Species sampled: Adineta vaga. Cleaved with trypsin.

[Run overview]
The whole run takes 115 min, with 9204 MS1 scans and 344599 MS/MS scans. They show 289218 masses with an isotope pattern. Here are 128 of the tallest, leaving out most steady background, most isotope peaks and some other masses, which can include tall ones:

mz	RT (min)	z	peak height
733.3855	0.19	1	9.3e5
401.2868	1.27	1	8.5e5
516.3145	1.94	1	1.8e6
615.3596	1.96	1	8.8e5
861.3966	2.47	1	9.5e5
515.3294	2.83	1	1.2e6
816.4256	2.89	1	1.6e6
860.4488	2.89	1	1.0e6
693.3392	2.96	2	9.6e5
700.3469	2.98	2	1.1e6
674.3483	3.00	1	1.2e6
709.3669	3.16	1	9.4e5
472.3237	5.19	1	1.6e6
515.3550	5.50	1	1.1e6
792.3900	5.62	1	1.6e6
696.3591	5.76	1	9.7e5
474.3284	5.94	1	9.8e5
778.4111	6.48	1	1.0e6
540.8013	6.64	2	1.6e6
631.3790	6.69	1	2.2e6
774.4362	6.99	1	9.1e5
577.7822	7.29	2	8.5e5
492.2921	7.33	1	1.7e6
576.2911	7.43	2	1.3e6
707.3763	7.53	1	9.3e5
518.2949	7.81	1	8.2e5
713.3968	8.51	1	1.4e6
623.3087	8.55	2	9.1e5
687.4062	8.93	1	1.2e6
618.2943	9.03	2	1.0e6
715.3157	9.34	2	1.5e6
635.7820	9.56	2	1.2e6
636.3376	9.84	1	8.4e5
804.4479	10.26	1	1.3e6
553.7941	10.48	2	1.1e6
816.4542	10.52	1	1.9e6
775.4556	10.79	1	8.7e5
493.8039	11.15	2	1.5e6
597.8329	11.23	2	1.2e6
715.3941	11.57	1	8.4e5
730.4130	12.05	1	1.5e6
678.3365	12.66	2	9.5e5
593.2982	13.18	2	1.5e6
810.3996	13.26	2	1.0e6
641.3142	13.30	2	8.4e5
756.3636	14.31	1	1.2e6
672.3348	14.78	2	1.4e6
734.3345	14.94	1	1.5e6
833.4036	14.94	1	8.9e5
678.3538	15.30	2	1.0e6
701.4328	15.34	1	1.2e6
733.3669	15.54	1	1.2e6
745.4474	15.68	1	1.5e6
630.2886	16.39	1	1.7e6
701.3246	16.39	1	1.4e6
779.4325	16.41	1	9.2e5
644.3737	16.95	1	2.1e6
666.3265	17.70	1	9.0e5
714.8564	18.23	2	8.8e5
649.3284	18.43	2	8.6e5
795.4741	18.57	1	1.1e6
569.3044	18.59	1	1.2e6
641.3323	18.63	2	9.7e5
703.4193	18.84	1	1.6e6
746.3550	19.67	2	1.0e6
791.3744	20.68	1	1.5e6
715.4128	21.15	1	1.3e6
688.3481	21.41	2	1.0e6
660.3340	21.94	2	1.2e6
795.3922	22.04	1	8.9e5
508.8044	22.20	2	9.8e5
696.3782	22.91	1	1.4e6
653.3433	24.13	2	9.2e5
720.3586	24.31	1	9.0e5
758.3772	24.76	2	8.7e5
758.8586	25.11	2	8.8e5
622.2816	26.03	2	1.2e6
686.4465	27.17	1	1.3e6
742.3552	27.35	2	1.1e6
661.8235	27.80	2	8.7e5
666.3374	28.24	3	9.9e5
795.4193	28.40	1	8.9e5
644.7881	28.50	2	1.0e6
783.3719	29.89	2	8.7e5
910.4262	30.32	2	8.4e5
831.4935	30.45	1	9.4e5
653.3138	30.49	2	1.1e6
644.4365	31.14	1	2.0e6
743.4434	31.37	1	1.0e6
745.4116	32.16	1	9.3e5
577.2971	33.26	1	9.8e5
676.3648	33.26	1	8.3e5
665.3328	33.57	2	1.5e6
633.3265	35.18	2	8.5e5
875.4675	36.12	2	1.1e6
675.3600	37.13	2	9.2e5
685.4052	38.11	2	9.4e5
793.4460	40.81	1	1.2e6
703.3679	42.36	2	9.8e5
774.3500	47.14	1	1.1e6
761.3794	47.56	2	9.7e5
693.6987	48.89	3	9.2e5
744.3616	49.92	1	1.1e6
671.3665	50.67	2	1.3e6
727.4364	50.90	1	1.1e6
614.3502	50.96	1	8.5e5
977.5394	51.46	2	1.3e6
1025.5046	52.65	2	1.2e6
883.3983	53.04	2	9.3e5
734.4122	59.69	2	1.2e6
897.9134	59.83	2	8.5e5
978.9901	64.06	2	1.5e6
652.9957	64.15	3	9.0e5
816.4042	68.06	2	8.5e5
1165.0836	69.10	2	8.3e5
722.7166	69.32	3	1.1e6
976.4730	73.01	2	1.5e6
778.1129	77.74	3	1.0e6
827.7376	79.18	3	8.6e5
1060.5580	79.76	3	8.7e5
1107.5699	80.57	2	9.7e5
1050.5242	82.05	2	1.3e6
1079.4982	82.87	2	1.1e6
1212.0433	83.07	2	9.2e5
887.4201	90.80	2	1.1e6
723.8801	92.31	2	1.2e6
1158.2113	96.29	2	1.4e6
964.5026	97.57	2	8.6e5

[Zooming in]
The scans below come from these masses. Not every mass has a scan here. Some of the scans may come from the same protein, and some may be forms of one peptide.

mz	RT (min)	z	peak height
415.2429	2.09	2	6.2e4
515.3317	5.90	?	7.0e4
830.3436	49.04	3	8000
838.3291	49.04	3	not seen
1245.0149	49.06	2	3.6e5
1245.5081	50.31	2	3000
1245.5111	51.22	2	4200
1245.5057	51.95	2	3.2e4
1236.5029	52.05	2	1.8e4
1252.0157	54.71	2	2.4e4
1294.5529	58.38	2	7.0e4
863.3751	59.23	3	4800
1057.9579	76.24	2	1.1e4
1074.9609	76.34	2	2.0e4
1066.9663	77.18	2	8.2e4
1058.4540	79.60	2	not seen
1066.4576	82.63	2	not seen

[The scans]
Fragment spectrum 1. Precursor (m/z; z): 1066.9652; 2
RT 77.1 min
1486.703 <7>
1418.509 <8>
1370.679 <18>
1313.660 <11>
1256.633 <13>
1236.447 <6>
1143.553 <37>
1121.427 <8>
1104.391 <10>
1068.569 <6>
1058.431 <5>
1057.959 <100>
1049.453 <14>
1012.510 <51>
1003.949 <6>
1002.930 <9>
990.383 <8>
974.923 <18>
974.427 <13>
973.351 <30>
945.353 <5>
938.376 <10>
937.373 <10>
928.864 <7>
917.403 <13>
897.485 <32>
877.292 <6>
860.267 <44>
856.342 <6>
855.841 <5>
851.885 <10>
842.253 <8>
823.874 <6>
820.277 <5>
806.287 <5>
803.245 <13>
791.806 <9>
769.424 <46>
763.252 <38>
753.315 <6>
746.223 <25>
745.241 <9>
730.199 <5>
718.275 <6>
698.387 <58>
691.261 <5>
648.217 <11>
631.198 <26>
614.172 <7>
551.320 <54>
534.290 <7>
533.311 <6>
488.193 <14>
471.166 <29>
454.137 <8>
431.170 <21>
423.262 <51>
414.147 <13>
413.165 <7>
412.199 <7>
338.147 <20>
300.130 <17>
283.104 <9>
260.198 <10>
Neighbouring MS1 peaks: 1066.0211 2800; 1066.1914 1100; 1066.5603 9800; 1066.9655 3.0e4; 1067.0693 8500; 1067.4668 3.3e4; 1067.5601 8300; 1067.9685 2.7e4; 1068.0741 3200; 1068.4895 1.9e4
Matched peaks: 1057.959 prec-18(2+); 423.262 y3; 471.166 b5-17; 631.198 b6-17; 431.170 b4; 974.923 y17(2+)+i; 300.130 b3; 488.193 b5; 414.147 b4-17; 917.403 y16(2+); 974.427 y17(2+); 648.217 b6; 851.885 y15(2+); 260.198 y2; 283.104 b3-17; 745.241 b7-17; 1002.930 y18(2+); 413.165 b4-18; 534.290 y4-18; 1058.431 prec-17(2+)
Candidate: QGNMGC[Carbamidomethyl]NGGLMDQAFEYIK
ID confidence: 90%
Lower-ranked matches: n/a

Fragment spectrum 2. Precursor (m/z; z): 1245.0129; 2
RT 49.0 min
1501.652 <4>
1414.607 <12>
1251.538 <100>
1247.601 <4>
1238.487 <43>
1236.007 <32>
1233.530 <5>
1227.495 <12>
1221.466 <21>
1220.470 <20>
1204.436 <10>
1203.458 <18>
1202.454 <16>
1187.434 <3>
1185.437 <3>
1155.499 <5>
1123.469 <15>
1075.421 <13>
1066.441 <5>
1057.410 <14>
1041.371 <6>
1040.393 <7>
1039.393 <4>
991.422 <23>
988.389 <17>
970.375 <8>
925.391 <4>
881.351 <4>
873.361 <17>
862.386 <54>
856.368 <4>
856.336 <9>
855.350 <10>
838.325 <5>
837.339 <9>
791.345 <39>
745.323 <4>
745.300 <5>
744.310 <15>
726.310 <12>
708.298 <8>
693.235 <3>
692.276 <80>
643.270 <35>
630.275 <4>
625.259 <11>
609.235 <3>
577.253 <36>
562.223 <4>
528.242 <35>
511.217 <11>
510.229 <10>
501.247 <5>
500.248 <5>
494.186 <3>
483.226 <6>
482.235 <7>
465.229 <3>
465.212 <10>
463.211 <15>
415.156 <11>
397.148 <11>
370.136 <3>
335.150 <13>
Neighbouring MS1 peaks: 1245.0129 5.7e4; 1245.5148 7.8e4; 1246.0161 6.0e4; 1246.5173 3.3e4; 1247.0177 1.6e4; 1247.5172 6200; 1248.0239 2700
Matched peaks: 1251.538 y10; 692.276 y5; 862.386 y7; 1238.487 b11; 791.345 y6; 577.253 y4; 643.270 b6; 528.242 b5; 1236.007 prec-18(2+); 991.422 y8; 1221.466 b11-17; 1220.470 b11-18; 873.361 b8; 988.389 b9; 1123.469 y19(2+); 744.310 b7; 463.211 y3; 1057.410 b10-18; 335.150 y2; 1075.421 b10; 726.310 b7-18; 1414.607 y11; 397.148 b4-18; 511.217 b5-17; 625.259 b6-18; 415.156 b4; 855.350 b8-18; 510.229 b5-18; 856.336 b8-17; 970.375 b9-18; 1066.441 y18(2+); 1233.530 y10-18; 500.248 a5; 1501.652 y12
Candidate: ENNGIDTEDSYPYEAVDNQC[Carbamidomethyl]R
ID confidence: 99%
Lower-ranked matches: n/a

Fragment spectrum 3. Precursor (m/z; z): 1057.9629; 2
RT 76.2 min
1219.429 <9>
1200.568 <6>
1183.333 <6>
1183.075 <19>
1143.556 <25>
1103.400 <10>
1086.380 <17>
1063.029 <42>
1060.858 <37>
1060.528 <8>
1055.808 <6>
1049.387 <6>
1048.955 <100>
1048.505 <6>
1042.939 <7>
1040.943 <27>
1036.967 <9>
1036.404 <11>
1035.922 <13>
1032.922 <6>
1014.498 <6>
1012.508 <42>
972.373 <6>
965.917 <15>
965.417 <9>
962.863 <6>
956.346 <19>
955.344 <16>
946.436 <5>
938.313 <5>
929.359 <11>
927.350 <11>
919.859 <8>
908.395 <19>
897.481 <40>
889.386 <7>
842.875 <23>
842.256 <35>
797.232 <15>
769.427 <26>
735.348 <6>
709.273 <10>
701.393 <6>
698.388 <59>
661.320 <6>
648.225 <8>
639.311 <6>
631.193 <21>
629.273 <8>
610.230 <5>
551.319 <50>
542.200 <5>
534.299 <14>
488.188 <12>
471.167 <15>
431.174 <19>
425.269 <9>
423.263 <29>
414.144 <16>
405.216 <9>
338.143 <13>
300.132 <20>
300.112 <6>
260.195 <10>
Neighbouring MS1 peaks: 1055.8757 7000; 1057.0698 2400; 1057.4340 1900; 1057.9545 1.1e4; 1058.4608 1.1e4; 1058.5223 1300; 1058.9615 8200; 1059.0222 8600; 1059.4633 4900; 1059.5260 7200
Matched peaks: 1048.955 prec-18(2+); 423.263 y3; 842.875 y15(2+); 631.193 b6-17; 300.132 b3; 431.174 b4; 908.395 y16(2+); 414.144 b4-17; 471.167 b5-17; 965.917 y17(2+)+i; 534.299 y4; 488.188 b5; 260.195 y2; 1103.400 b11-17; 965.417 y17(2+); 648.225 b6; 972.373 b10-17
Candidate: QGNMGC[Carbamidomethyl]NGGLMDQAFE[Dehydrated]YIK
ID confidence: 30%
Lower-ranked matches: QGNMGC[Carbamidomethyl]NGGLMD[Dehydrated]QAFEYIK, probability 5%

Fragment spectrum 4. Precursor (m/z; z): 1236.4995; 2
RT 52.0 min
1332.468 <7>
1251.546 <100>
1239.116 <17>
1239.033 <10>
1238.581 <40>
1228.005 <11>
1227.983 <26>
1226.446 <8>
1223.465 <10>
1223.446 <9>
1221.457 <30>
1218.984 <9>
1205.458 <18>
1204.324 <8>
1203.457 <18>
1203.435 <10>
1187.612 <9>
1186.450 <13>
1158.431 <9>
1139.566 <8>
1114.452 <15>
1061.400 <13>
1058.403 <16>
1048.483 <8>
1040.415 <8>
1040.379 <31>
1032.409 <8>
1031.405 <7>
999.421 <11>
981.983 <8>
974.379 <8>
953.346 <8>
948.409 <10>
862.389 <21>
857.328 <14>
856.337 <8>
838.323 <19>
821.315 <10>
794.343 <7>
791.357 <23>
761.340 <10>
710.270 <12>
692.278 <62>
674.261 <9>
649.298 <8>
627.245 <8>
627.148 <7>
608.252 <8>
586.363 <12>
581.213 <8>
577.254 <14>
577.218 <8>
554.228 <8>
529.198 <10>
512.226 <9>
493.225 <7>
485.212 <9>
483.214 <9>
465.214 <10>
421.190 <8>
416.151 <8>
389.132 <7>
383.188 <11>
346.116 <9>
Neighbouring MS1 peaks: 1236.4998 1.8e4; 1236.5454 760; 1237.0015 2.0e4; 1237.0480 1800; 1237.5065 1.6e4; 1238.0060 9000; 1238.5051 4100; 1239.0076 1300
Matched peaks: 1251.546 y10; 692.278 y5; 1040.379 b10-18; 1221.457 b11; 1227.983 prec-17(2+); 791.357 y6; 862.389 y7; 838.323 b8-18; 1058.403 b10; 1114.452 y19-18(2+); 577.254 y4; 710.270 b7-17; 1203.435 b11-18; 674.261 y5-18; 856.337 b8; 953.346 b9-18
Candidate: EN[Ammonia-loss]NGIDTEDSYPYEAVDNQC[Carbamidomethyl]R
ID confidence: 20%
Lower-ranked matches: ENN[Ammonia-loss]GIDTEDSYPYEAVDNQC[Carbamidomethyl]R, probability 20%

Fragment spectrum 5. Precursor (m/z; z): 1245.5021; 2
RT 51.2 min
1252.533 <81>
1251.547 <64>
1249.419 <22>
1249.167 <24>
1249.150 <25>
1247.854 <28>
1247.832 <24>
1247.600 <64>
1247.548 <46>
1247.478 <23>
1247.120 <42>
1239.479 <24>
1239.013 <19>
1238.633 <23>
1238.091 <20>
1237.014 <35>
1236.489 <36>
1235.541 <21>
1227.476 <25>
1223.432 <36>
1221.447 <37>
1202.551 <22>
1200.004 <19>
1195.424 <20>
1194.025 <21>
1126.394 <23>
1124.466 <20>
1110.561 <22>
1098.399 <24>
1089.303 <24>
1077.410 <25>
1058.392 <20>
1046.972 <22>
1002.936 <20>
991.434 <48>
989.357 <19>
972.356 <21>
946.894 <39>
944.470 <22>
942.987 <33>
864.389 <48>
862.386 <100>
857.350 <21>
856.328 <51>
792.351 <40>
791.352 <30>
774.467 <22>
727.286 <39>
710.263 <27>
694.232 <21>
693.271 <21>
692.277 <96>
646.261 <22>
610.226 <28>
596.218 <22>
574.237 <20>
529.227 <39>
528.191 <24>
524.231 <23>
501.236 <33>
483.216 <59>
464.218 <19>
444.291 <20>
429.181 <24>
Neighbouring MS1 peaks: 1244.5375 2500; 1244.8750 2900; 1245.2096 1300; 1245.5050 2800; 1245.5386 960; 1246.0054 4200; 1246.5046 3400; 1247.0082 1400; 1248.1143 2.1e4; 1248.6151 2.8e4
Compared with scan 2, this peptide measures about 0.98 Da heavier. Recurring here: that scan's y5, y6, y7, y8 and y10. Moved by the same mass: that scan's b5 to 529.227, b9 to 989.357, b11 to 1239.479.
Matched peaks: 862.386 y7; 692.277 y5; 1251.547 y10; 856.328 b8-18; 991.434 y8; 529.227 b5; 727.286 b7-18; 1221.447 b11-18; 1236.489 prec-18(2+); 1237.014 prec-17(2+); 791.352 y6; 1239.479 b11; 972.356 b9-17; 1058.392 b10-18; 989.357 b9
Candidate: ENN[Deamidated]GIDTEDSYPYEAVDNQC[Carbamidomethyl]R
ID confidence: 75%
Lower-ranked matches: EN[Deamidated]NGIDTEDSYPYEAVDNQC[Carbamidomethyl]R, probability 15%

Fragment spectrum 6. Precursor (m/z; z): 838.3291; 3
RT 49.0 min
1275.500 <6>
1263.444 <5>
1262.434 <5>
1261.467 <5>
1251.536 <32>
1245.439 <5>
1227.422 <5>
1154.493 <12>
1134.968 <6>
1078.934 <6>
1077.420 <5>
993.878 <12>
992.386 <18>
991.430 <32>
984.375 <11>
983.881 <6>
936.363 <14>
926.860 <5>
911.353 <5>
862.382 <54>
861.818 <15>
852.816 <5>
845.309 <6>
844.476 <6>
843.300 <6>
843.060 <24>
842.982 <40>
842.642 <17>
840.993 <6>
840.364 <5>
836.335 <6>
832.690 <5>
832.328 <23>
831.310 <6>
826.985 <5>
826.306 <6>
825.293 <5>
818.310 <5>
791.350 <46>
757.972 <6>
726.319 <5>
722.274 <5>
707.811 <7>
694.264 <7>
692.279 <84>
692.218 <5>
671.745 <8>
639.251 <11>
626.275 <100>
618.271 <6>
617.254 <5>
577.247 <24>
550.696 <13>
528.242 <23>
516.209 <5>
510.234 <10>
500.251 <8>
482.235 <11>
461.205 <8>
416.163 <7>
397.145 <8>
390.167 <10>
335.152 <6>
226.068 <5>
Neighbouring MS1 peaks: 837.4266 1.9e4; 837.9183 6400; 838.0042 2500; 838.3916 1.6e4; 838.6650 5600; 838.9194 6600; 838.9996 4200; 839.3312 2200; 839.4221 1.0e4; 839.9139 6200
Relative to scan 2, this peptide measures about 23.95 Da heavier. The peaks in common include scan 2's b5, y2, y4, y5, y6, y7, y8 and y10. Moved by the same mass: scan 2's b11 to 1262.434.
Matched peaks: 626.275 y10(2+); 692.279 y5; 862.382 y7; 791.350 y6; 1251.536 y10; 991.430 y8; 577.247 y4; 528.242 b5; 832.328 prec-18(3+); 1154.493 y9; 984.375 y16-18(2+); 390.167 internal PYE; 510.234 b5-18; 397.145 b4-18; 500.251 a5; 461.205 internal PYEA; 707.811 y11(2+); 335.152 y2; 1263.444 b11+i; 1262.434 b11; 926.860 y15-18(2+); 726.319 b7-18
Candidate: ENNGIDTEDSYPYEAVDNQC[Carbamidomethyl]R plus an aluminium ion in place of three protons (+23.958 Da), site not determined
ID confidence: 90%
Lower-ranked matches: n/a

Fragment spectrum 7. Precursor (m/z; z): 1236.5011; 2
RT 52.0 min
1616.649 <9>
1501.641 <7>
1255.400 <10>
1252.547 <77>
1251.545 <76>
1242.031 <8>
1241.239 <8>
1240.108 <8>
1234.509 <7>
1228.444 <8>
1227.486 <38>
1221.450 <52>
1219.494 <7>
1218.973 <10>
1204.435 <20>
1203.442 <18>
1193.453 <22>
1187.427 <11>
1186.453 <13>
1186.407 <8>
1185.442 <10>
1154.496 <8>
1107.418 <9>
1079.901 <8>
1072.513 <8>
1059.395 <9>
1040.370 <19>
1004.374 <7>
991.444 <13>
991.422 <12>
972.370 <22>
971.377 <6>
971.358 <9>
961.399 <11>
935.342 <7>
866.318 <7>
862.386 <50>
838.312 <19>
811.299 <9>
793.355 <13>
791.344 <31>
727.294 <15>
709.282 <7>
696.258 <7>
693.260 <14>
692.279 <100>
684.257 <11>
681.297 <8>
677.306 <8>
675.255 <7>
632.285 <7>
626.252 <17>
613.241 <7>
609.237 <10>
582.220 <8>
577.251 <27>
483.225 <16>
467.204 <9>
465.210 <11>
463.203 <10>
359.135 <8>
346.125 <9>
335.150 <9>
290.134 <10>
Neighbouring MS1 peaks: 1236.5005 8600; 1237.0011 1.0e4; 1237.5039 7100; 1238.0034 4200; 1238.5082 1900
Matched peaks: 692.279 y5; 1252.547 y10+i; 1251.545 y10; 1221.450 b11; 862.386 y7; 1227.486 prec-18(2+); 791.344 y6; 577.251 y4; 972.370 y16-18(2+); 1193.453 a11; 1204.435 b11-17; 1040.370 b10-18; 838.312 b8-18; 1203.442 b11-18; 626.252 b6; 727.294 b7; 991.422 y8; 463.203 y3; 335.150 y2; 346.125 internal DTE; 971.358 b9; 1616.649 y13; 1154.496 y9; 709.282 b7-18; 1501.641 y12; 675.255 y5-17; 1234.509 y10-17
Candidate: EN[Ammonia-loss]NGIDTEDSYPYEAVDNQC[Carbamidomethyl]R
ID confidence: 35%
Lower-ranked matches: ENN[Ammonia-loss]GIDTEDSYPYEAVDNQC[Carbamidomethyl]R, probability 35%

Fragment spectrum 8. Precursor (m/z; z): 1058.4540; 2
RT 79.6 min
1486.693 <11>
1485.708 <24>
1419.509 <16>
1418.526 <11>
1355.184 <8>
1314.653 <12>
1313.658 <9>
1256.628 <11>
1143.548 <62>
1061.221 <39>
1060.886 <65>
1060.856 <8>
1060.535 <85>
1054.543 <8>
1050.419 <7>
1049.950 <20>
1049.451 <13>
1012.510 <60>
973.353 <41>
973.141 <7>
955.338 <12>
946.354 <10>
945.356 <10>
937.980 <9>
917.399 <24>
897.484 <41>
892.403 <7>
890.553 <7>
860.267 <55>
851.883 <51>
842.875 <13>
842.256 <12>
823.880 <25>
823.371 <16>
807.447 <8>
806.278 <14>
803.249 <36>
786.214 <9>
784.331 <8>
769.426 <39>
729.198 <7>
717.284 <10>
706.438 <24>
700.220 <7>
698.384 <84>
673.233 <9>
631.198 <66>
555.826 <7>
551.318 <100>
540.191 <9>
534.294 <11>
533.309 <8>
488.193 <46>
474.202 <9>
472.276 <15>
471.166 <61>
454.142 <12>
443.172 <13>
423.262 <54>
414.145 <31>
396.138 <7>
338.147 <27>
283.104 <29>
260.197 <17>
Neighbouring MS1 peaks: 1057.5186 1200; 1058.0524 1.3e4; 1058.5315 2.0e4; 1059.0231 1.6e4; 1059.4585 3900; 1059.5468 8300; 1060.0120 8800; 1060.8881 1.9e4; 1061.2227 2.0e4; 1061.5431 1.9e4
Against scan 1, the neutral mass is about 17.02 Da lighter. Shared peaks include that scan's y2, y3, y15(2+) and y16(2+). Moved by the same mass: that scan's b3 to 283.104, b4 to 414.145, b5 to 471.166, b6 to 631.198.
Matched peaks: 631.198 b6; 471.166 b5; 423.262 y3; 851.883 y15(2+); 414.145 b4; 283.104 b3; 1485.708 y13; 917.399 y16(2+); 1049.950 prec-18(2+)+i; 260.197 y2; 823.371 y14(2+); 443.172 a5; 1049.451 prec-18(2+); 842.875 y15-18(2+); 842.256 b9-17; 1314.653 y11; 454.142 b5-17; 955.338 b10-17; 534.294 y4-18; 396.138 b4-18
Candidate: [Gln->pyro-Glu]-QGNMGC[Carbamidomethyl]NGGLMDQAFEYIK
ID confidence: 90%
Lower-ranked matches: n/a

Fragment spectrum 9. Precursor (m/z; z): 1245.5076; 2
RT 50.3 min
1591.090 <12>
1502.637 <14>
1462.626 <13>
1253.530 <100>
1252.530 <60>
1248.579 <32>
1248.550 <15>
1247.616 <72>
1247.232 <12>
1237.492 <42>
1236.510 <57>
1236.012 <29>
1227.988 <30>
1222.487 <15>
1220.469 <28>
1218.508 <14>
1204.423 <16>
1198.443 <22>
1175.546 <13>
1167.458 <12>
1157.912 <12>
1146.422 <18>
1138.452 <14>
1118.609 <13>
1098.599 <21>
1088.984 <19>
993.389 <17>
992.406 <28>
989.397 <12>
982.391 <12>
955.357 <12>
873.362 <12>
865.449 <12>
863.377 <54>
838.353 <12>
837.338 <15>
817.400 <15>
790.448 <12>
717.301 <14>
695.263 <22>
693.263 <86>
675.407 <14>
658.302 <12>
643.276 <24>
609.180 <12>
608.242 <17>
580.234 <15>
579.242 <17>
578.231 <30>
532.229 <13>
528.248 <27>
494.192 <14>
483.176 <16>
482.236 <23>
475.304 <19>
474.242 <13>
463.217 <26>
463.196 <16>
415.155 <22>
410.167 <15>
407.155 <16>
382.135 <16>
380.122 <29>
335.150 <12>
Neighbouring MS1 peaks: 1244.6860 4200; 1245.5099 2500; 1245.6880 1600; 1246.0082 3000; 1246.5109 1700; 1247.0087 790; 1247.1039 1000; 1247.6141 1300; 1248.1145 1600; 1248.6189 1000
Compared with scan 2, this peptide measures about 0.99 Da heavier. Recurring here: that scan's b4, b5, b6, b8, y2 and y3. Moved by the same mass: that scan's y4 to 578.231, y5 to 693.263, y7 to 863.377, y8 to 992.406, y10 to 1252.530.
Matched peaks: 693.263 y5; 1252.530 y10; 1236.510 prec-18(2+); 863.377 y7; 578.231 y4; 992.406 y8; 1220.469 b11-18; 528.248 b5; 463.217 y3; 643.276 b6; 415.155 b4; 1138.452 y9-17; 1502.637 y12; 873.362 b8; 335.150 y2
Candidate: ENNGIDTEDSYPYEAVDN[Deamidated]QC[Carbamidomethyl]R
ID confidence: 90%
Lower-ranked matches: ENNGIDTEDSYPYEAVDNQ[Deamidated]C[Carbamidomethyl]R, probability 10%

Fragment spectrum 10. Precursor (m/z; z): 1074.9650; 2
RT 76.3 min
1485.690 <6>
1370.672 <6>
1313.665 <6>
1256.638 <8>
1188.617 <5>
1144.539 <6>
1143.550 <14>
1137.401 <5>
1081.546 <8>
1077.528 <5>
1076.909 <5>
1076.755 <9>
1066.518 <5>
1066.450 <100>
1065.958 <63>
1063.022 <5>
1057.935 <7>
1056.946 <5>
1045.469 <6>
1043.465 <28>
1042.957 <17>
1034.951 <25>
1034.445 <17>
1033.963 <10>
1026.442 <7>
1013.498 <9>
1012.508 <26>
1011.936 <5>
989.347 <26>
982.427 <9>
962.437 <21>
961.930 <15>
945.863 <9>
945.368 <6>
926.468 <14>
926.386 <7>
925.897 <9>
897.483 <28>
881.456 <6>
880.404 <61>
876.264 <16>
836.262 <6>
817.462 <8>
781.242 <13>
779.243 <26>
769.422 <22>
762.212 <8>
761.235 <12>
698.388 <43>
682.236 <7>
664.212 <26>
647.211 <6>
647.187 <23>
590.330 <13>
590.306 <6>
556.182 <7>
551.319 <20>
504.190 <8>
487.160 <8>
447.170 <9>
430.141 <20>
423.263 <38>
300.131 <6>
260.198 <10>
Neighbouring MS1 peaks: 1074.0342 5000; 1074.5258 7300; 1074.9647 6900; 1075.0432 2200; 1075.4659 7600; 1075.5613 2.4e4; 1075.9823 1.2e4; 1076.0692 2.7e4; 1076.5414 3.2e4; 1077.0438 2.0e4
Compared with scan 1, the neutral mass is about 16.00 Da heavier. Shared peaks include that scan's b3, y2 and y3. Shifted by that mass, divided by the ion's charge: that scan's b4 to 447.170, b5 to 504.190, b6 to 664.212, y17(2+) to 982.427.
Matched peaks: 1066.450 prec-17(2+); 1065.958 prec-18(2+); 423.263 y3; 664.212 b6; 647.187 b6-17; 430.141 b4-17; 761.235 b7-17; 260.198 y2; 447.170 b4; 1013.498 y8; 982.427 y17(2+); 487.160 b5-17; 504.190 b5; 1144.539 y9; 300.131 b3; 881.456 y7-17; 1485.690 y13
Candidate: QGNM[Oxidation]GC[Carbamidomethyl]NGGLMDQAFEYIK
ID confidence: 99%
Lower-ranked matches: n/a

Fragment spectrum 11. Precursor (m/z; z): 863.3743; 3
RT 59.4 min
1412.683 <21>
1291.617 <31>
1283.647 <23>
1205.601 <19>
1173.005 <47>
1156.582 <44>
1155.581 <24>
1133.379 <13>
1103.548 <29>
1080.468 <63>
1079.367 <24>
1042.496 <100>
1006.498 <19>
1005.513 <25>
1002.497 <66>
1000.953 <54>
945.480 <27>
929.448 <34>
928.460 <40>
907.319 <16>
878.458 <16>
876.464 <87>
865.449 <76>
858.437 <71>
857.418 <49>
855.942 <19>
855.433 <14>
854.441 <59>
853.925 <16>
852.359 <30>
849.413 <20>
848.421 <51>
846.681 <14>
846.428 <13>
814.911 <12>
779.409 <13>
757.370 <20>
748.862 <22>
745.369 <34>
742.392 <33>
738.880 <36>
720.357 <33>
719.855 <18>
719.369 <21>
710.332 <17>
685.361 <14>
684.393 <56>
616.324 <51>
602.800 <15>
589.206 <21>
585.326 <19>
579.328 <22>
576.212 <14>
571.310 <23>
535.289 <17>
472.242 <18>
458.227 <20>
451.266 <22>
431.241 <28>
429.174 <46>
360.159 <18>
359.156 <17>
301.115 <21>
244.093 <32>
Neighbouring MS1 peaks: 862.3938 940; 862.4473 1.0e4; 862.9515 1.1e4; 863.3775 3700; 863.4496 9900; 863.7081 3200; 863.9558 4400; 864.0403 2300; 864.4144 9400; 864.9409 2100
Matched peaks: none
Candidate: unknown

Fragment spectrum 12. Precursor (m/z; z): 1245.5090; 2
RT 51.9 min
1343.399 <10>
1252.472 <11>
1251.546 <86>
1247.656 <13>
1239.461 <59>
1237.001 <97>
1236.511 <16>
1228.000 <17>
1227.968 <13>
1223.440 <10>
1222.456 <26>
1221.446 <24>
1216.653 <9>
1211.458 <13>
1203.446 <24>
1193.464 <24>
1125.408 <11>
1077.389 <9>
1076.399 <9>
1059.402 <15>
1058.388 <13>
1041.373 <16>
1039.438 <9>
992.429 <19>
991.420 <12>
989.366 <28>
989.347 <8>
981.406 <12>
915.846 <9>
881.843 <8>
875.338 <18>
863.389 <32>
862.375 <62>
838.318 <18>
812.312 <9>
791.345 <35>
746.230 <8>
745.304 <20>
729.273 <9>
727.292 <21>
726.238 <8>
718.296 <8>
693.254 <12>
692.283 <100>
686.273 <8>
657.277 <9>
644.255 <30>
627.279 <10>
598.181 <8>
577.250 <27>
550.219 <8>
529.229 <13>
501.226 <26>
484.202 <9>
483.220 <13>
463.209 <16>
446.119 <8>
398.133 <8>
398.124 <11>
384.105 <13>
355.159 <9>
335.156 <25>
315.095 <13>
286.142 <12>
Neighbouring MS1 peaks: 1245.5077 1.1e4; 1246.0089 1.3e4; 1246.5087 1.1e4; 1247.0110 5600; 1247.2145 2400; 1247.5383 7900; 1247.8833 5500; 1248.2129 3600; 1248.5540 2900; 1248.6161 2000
Compared with scan 2, the neutral mass is about 0.99 Da heavier. The peaks in common include that scan's y2, y3, y4, y5, y6, y7, y8 and y10. Moved by the same mass: that scan's b5 to 529.229, b6 to 644.255, b7 to 745.304, b9 to 989.366, b10 to 1076.399.
Matched peaks: 692.283 y5; 1237.001 prec-17(2+); 1251.546 y10; 862.375 y7; 1239.461 b11; 791.345 y6; 644.255 b6; 989.366 b9; 577.250 y4; 1222.456 b11-17; 335.156 y2; 1221.446 b11-18; 727.292 b7-18; 745.304 b7; 1236.511 prec-18(2+); 463.209 y3; 1058.388 b10-18; 529.229 b5; 286.142 internal N[Deamidated]GI; 991.420 y8; 981.406 y16(2+); 1076.399 b10; 398.133 b4-18
Candidate: ENN[Deamidated]GIDTEDSYPYEAVDNQC[Carbamidomethyl]R
ID confidence: 85%
Lower-ranked matches: EN[Deamidated]NGIDTEDSYPYEAVDNQC[Carbamidomethyl]R, probability 15%

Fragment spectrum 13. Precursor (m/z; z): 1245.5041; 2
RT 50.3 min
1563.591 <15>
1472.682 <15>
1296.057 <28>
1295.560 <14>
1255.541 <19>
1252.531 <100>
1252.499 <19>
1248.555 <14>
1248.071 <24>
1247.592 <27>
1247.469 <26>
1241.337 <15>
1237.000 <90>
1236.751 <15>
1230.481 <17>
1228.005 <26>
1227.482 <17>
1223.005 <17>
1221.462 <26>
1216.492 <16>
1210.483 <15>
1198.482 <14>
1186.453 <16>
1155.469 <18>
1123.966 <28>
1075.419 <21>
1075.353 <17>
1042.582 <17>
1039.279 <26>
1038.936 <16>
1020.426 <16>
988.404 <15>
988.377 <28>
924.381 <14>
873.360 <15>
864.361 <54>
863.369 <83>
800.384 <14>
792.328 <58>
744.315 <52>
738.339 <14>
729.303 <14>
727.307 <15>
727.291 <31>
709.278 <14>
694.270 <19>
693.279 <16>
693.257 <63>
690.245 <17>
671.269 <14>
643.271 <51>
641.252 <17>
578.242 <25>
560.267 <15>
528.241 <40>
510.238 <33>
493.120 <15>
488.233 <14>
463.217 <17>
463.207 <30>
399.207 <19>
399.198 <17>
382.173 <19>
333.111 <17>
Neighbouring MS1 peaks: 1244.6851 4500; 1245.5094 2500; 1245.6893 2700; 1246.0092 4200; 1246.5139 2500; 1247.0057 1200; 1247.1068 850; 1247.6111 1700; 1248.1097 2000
Same precursor as scan 9 and at about the same time. Shared peaks include scan 9's b5, b6, b8, y3, y4, y5, y7 and y10.
Matched peaks: 1252.531 y10; 1237.000 prec-17(2+); 863.369 y7; 693.257 y5; 792.328 y6; 744.315 b7; 643.271 b6; 528.241 b5; 510.238 b5-18; 727.291 b7-17; 463.207 y3; 1123.966 y19(2+); 988.377 b9; 1221.462 b11-17; 578.242 y4; 1075.419 b10; 1155.469 y9; 463.217 internal YEAV; 399.198 internal NNGI; 873.360 b8; 924.381 y15(2+)
Candidate: ENNGIDTEDSYPYEAVDN[Deamidated]QC[Carbamidomethyl]R
ID confidence: 75%
Lower-ranked matches: ENNGIDTEDSYPYEAVDNQC[Carbamidomethyl]R[Deamidated], probability 20%

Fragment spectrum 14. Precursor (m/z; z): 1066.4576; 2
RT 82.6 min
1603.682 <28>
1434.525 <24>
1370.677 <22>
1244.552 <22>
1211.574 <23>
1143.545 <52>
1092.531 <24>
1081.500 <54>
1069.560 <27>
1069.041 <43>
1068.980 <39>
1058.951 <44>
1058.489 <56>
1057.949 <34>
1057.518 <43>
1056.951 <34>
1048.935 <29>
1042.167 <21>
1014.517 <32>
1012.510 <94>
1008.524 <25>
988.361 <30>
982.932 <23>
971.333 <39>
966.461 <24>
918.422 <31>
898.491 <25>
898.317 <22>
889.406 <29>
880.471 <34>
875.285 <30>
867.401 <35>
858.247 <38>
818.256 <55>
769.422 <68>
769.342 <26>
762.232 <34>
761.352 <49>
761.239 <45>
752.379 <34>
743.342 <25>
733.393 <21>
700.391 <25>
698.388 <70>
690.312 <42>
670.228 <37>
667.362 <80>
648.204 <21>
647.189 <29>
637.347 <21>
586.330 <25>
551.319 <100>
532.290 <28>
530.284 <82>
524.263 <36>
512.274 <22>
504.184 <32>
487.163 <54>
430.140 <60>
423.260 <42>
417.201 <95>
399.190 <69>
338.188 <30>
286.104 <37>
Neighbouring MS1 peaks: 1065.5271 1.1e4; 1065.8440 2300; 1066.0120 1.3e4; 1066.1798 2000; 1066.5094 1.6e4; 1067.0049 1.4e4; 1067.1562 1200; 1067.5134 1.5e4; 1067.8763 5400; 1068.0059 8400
Compared with scan 10, the neutral mass is about 17.01 Da lighter. The peaks in common include that scan's y3. Moved by the same mass: that scan's b5 to 487.163, b6 to 647.189.
Matched peaks: 430.140 b4; 818.256 b8; 487.163 b5; 761.239 b7; 423.260 y3; 971.333 b10-17; 858.247 b9-17; 880.471 y7-18; 1057.949 prec-17(2+); 988.361 b10; 875.285 b9; 647.189 b6; 743.342 y13(2+)
Candidate: [Gln->pyro-Glu]-QGNM[Oxidation]GC[Carbamidomethyl]NGGLMDQAFEYIK
ID confidence: 90%
Lower-ranked matches: n/a

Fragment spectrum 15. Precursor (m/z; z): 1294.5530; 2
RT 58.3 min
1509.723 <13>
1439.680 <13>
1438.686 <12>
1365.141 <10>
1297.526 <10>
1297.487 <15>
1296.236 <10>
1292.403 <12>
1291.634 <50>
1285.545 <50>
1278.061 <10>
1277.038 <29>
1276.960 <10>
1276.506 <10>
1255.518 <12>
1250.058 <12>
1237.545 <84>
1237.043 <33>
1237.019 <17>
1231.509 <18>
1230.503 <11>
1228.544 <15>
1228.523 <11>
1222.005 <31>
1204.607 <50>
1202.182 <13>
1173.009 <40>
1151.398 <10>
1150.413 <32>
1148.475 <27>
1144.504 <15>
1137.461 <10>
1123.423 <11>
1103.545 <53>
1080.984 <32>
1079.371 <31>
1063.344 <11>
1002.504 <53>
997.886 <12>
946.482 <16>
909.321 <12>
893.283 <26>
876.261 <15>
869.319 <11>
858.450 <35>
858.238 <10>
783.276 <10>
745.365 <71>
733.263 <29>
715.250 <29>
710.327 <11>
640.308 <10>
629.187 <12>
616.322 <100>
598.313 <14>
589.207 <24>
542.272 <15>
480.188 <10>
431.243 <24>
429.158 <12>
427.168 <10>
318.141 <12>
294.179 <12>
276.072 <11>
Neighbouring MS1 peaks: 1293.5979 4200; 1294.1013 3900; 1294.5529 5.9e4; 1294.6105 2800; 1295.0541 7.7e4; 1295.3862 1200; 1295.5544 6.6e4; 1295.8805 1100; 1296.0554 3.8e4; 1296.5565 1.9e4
Matched peaks: none
Candidate: no confident match

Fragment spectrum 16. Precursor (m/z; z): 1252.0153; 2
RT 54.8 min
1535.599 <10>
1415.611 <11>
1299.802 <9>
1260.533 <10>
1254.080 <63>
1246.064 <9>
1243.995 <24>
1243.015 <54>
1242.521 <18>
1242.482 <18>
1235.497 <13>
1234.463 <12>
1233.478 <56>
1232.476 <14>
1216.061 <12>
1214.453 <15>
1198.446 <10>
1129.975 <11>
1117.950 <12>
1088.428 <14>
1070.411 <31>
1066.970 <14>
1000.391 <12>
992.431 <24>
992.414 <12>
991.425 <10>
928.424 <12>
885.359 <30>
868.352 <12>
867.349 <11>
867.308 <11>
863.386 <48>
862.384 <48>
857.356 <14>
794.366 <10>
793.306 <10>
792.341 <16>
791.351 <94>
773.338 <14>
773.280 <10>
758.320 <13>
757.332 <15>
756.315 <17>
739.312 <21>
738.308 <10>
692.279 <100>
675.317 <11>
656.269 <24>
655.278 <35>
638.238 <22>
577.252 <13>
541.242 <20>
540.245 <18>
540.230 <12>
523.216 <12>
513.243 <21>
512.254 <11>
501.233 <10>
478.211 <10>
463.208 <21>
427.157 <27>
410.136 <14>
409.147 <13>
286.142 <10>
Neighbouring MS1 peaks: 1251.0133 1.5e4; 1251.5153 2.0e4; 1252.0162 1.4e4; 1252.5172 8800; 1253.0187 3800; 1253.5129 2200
Matched peaks: 692.279 y5; 791.351 y6; 1243.015 prec-18(2+); 863.386 y7+i; 862.384 y7; 463.208 y3; 773.338 y6-18; 577.252 y4; 991.425 y8; 286.142 internal AVD
Candidate: ENNGID[Methyl]TEDSYPYEAVDNQC[Carbamidomethyl]R
ID confidence: 15%
Lower-ranked matches: E[Methyl]NNGIDTEDSYPYEAVDNQC[Carbamidomethyl]R, probability 10%; ENNGIDTED[Methyl]SYPYEAVDNQC[Carbamidomethyl]R, probability 10%; ENNGIDTE[Methyl]DSYPYEAVDNQC[Carbamidomethyl]R, probability 5%

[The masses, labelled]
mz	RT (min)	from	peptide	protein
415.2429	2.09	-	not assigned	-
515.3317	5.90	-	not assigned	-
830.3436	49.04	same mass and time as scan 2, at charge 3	ENNGIDTEDSYPYEAVDNQC[Carbamidomethyl]R	G-protein coupled receptors family 1 profile domain-containing protein (A0A814GB74)
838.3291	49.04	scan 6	ENNGIDTEDSYPYEAVDNQC[Carbamidomethyl]R with an aluminium ion in place of three protons (+23.958 Da); the site is not settled	G-protein coupled receptors family 1 profile domain-containing protein (A0A814GB74)
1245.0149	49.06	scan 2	ENNGIDTEDSYPYEAVDNQC[Carbamidomethyl]R	G-protein coupled receptors family 1 profile domain-containing protein (A0A814GB74)
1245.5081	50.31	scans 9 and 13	ENNGIDTEDSYPYEAVDN[Deamidated]QC[Carbamidomethyl]R (site uncertain)	G-protein coupled receptors family 1 profile domain-containing protein (A0A814GB74)
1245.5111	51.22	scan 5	ENN[Deamidated]GIDTEDSYPYEAVDNQC[Carbamidomethyl]R (site uncertain)	G-protein coupled receptors family 1 profile domain-containing protein (A0A814GB74)
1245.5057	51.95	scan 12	ENN[Deamidated]GIDTEDSYPYEAVDNQC[Carbamidomethyl]R (site uncertain)	G-protein coupled receptors family 1 profile domain-containing protein (A0A814GB74)
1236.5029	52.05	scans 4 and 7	EN[Ammonia-loss]NGIDTEDSYPYEAVDNQC[Carbamidomethyl]R (only a guess)	G-protein coupled receptors family 1 profile domain-containing protein (A0A814GB74), if the peptide is right
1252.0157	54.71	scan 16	ENNGID[Methyl]TEDSYPYEAVDNQC[Carbamidomethyl]R (only a guess)	G-protein coupled receptors family 1 profile domain-containing protein (A0A814GB74), if the peptide is right
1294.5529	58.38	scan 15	not assigned	-
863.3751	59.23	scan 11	not assigned	-
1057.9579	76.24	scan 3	QGNMGC[Carbamidomethyl]NGGLMDQAFE[Dehydrated]YIK (only a guess)	G-protein coupled receptors family 1 profile domain-containing protein (A0A814GB74), if the peptide is right
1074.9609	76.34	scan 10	QGNM[Oxidation]GC[Carbamidomethyl]NGGLMDQAFEYIK	G-protein coupled receptors family 1 profile domain-containing protein (A0A814GB74)
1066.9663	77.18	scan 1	QGNMGC[Carbamidomethyl]NGGLMDQAFEYIK	G-protein coupled receptors family 1 profile domain-containing protein (A0A814GB74)
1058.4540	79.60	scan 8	[Gln->pyro-Glu]-QGNMGC[Carbamidomethyl]NGGLMDQAFEYIK	G-protein coupled receptors family 1 profile domain-containing protein (A0A814GB74)
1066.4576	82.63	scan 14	[Gln->pyro-Glu]-QGNM[Oxidation]GC[Carbamidomethyl]NGGLMDQAFEYIK	G-protein coupled receptors family 1 profile domain-containing protein (A0A814GB74)

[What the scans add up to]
- Scans 1, 2, 5, 6, 8, 9, 10, 12, 13 and 14: 2 peptides of G-protein coupled receptors family 1 profile domain-containing protein (XAT740_LOCUS12859, A0A814GB74, Adineta ricciae). These scans cover residues 176-215 of its 806 residues. Scans 3, 4, 7 and 16 may belong here too.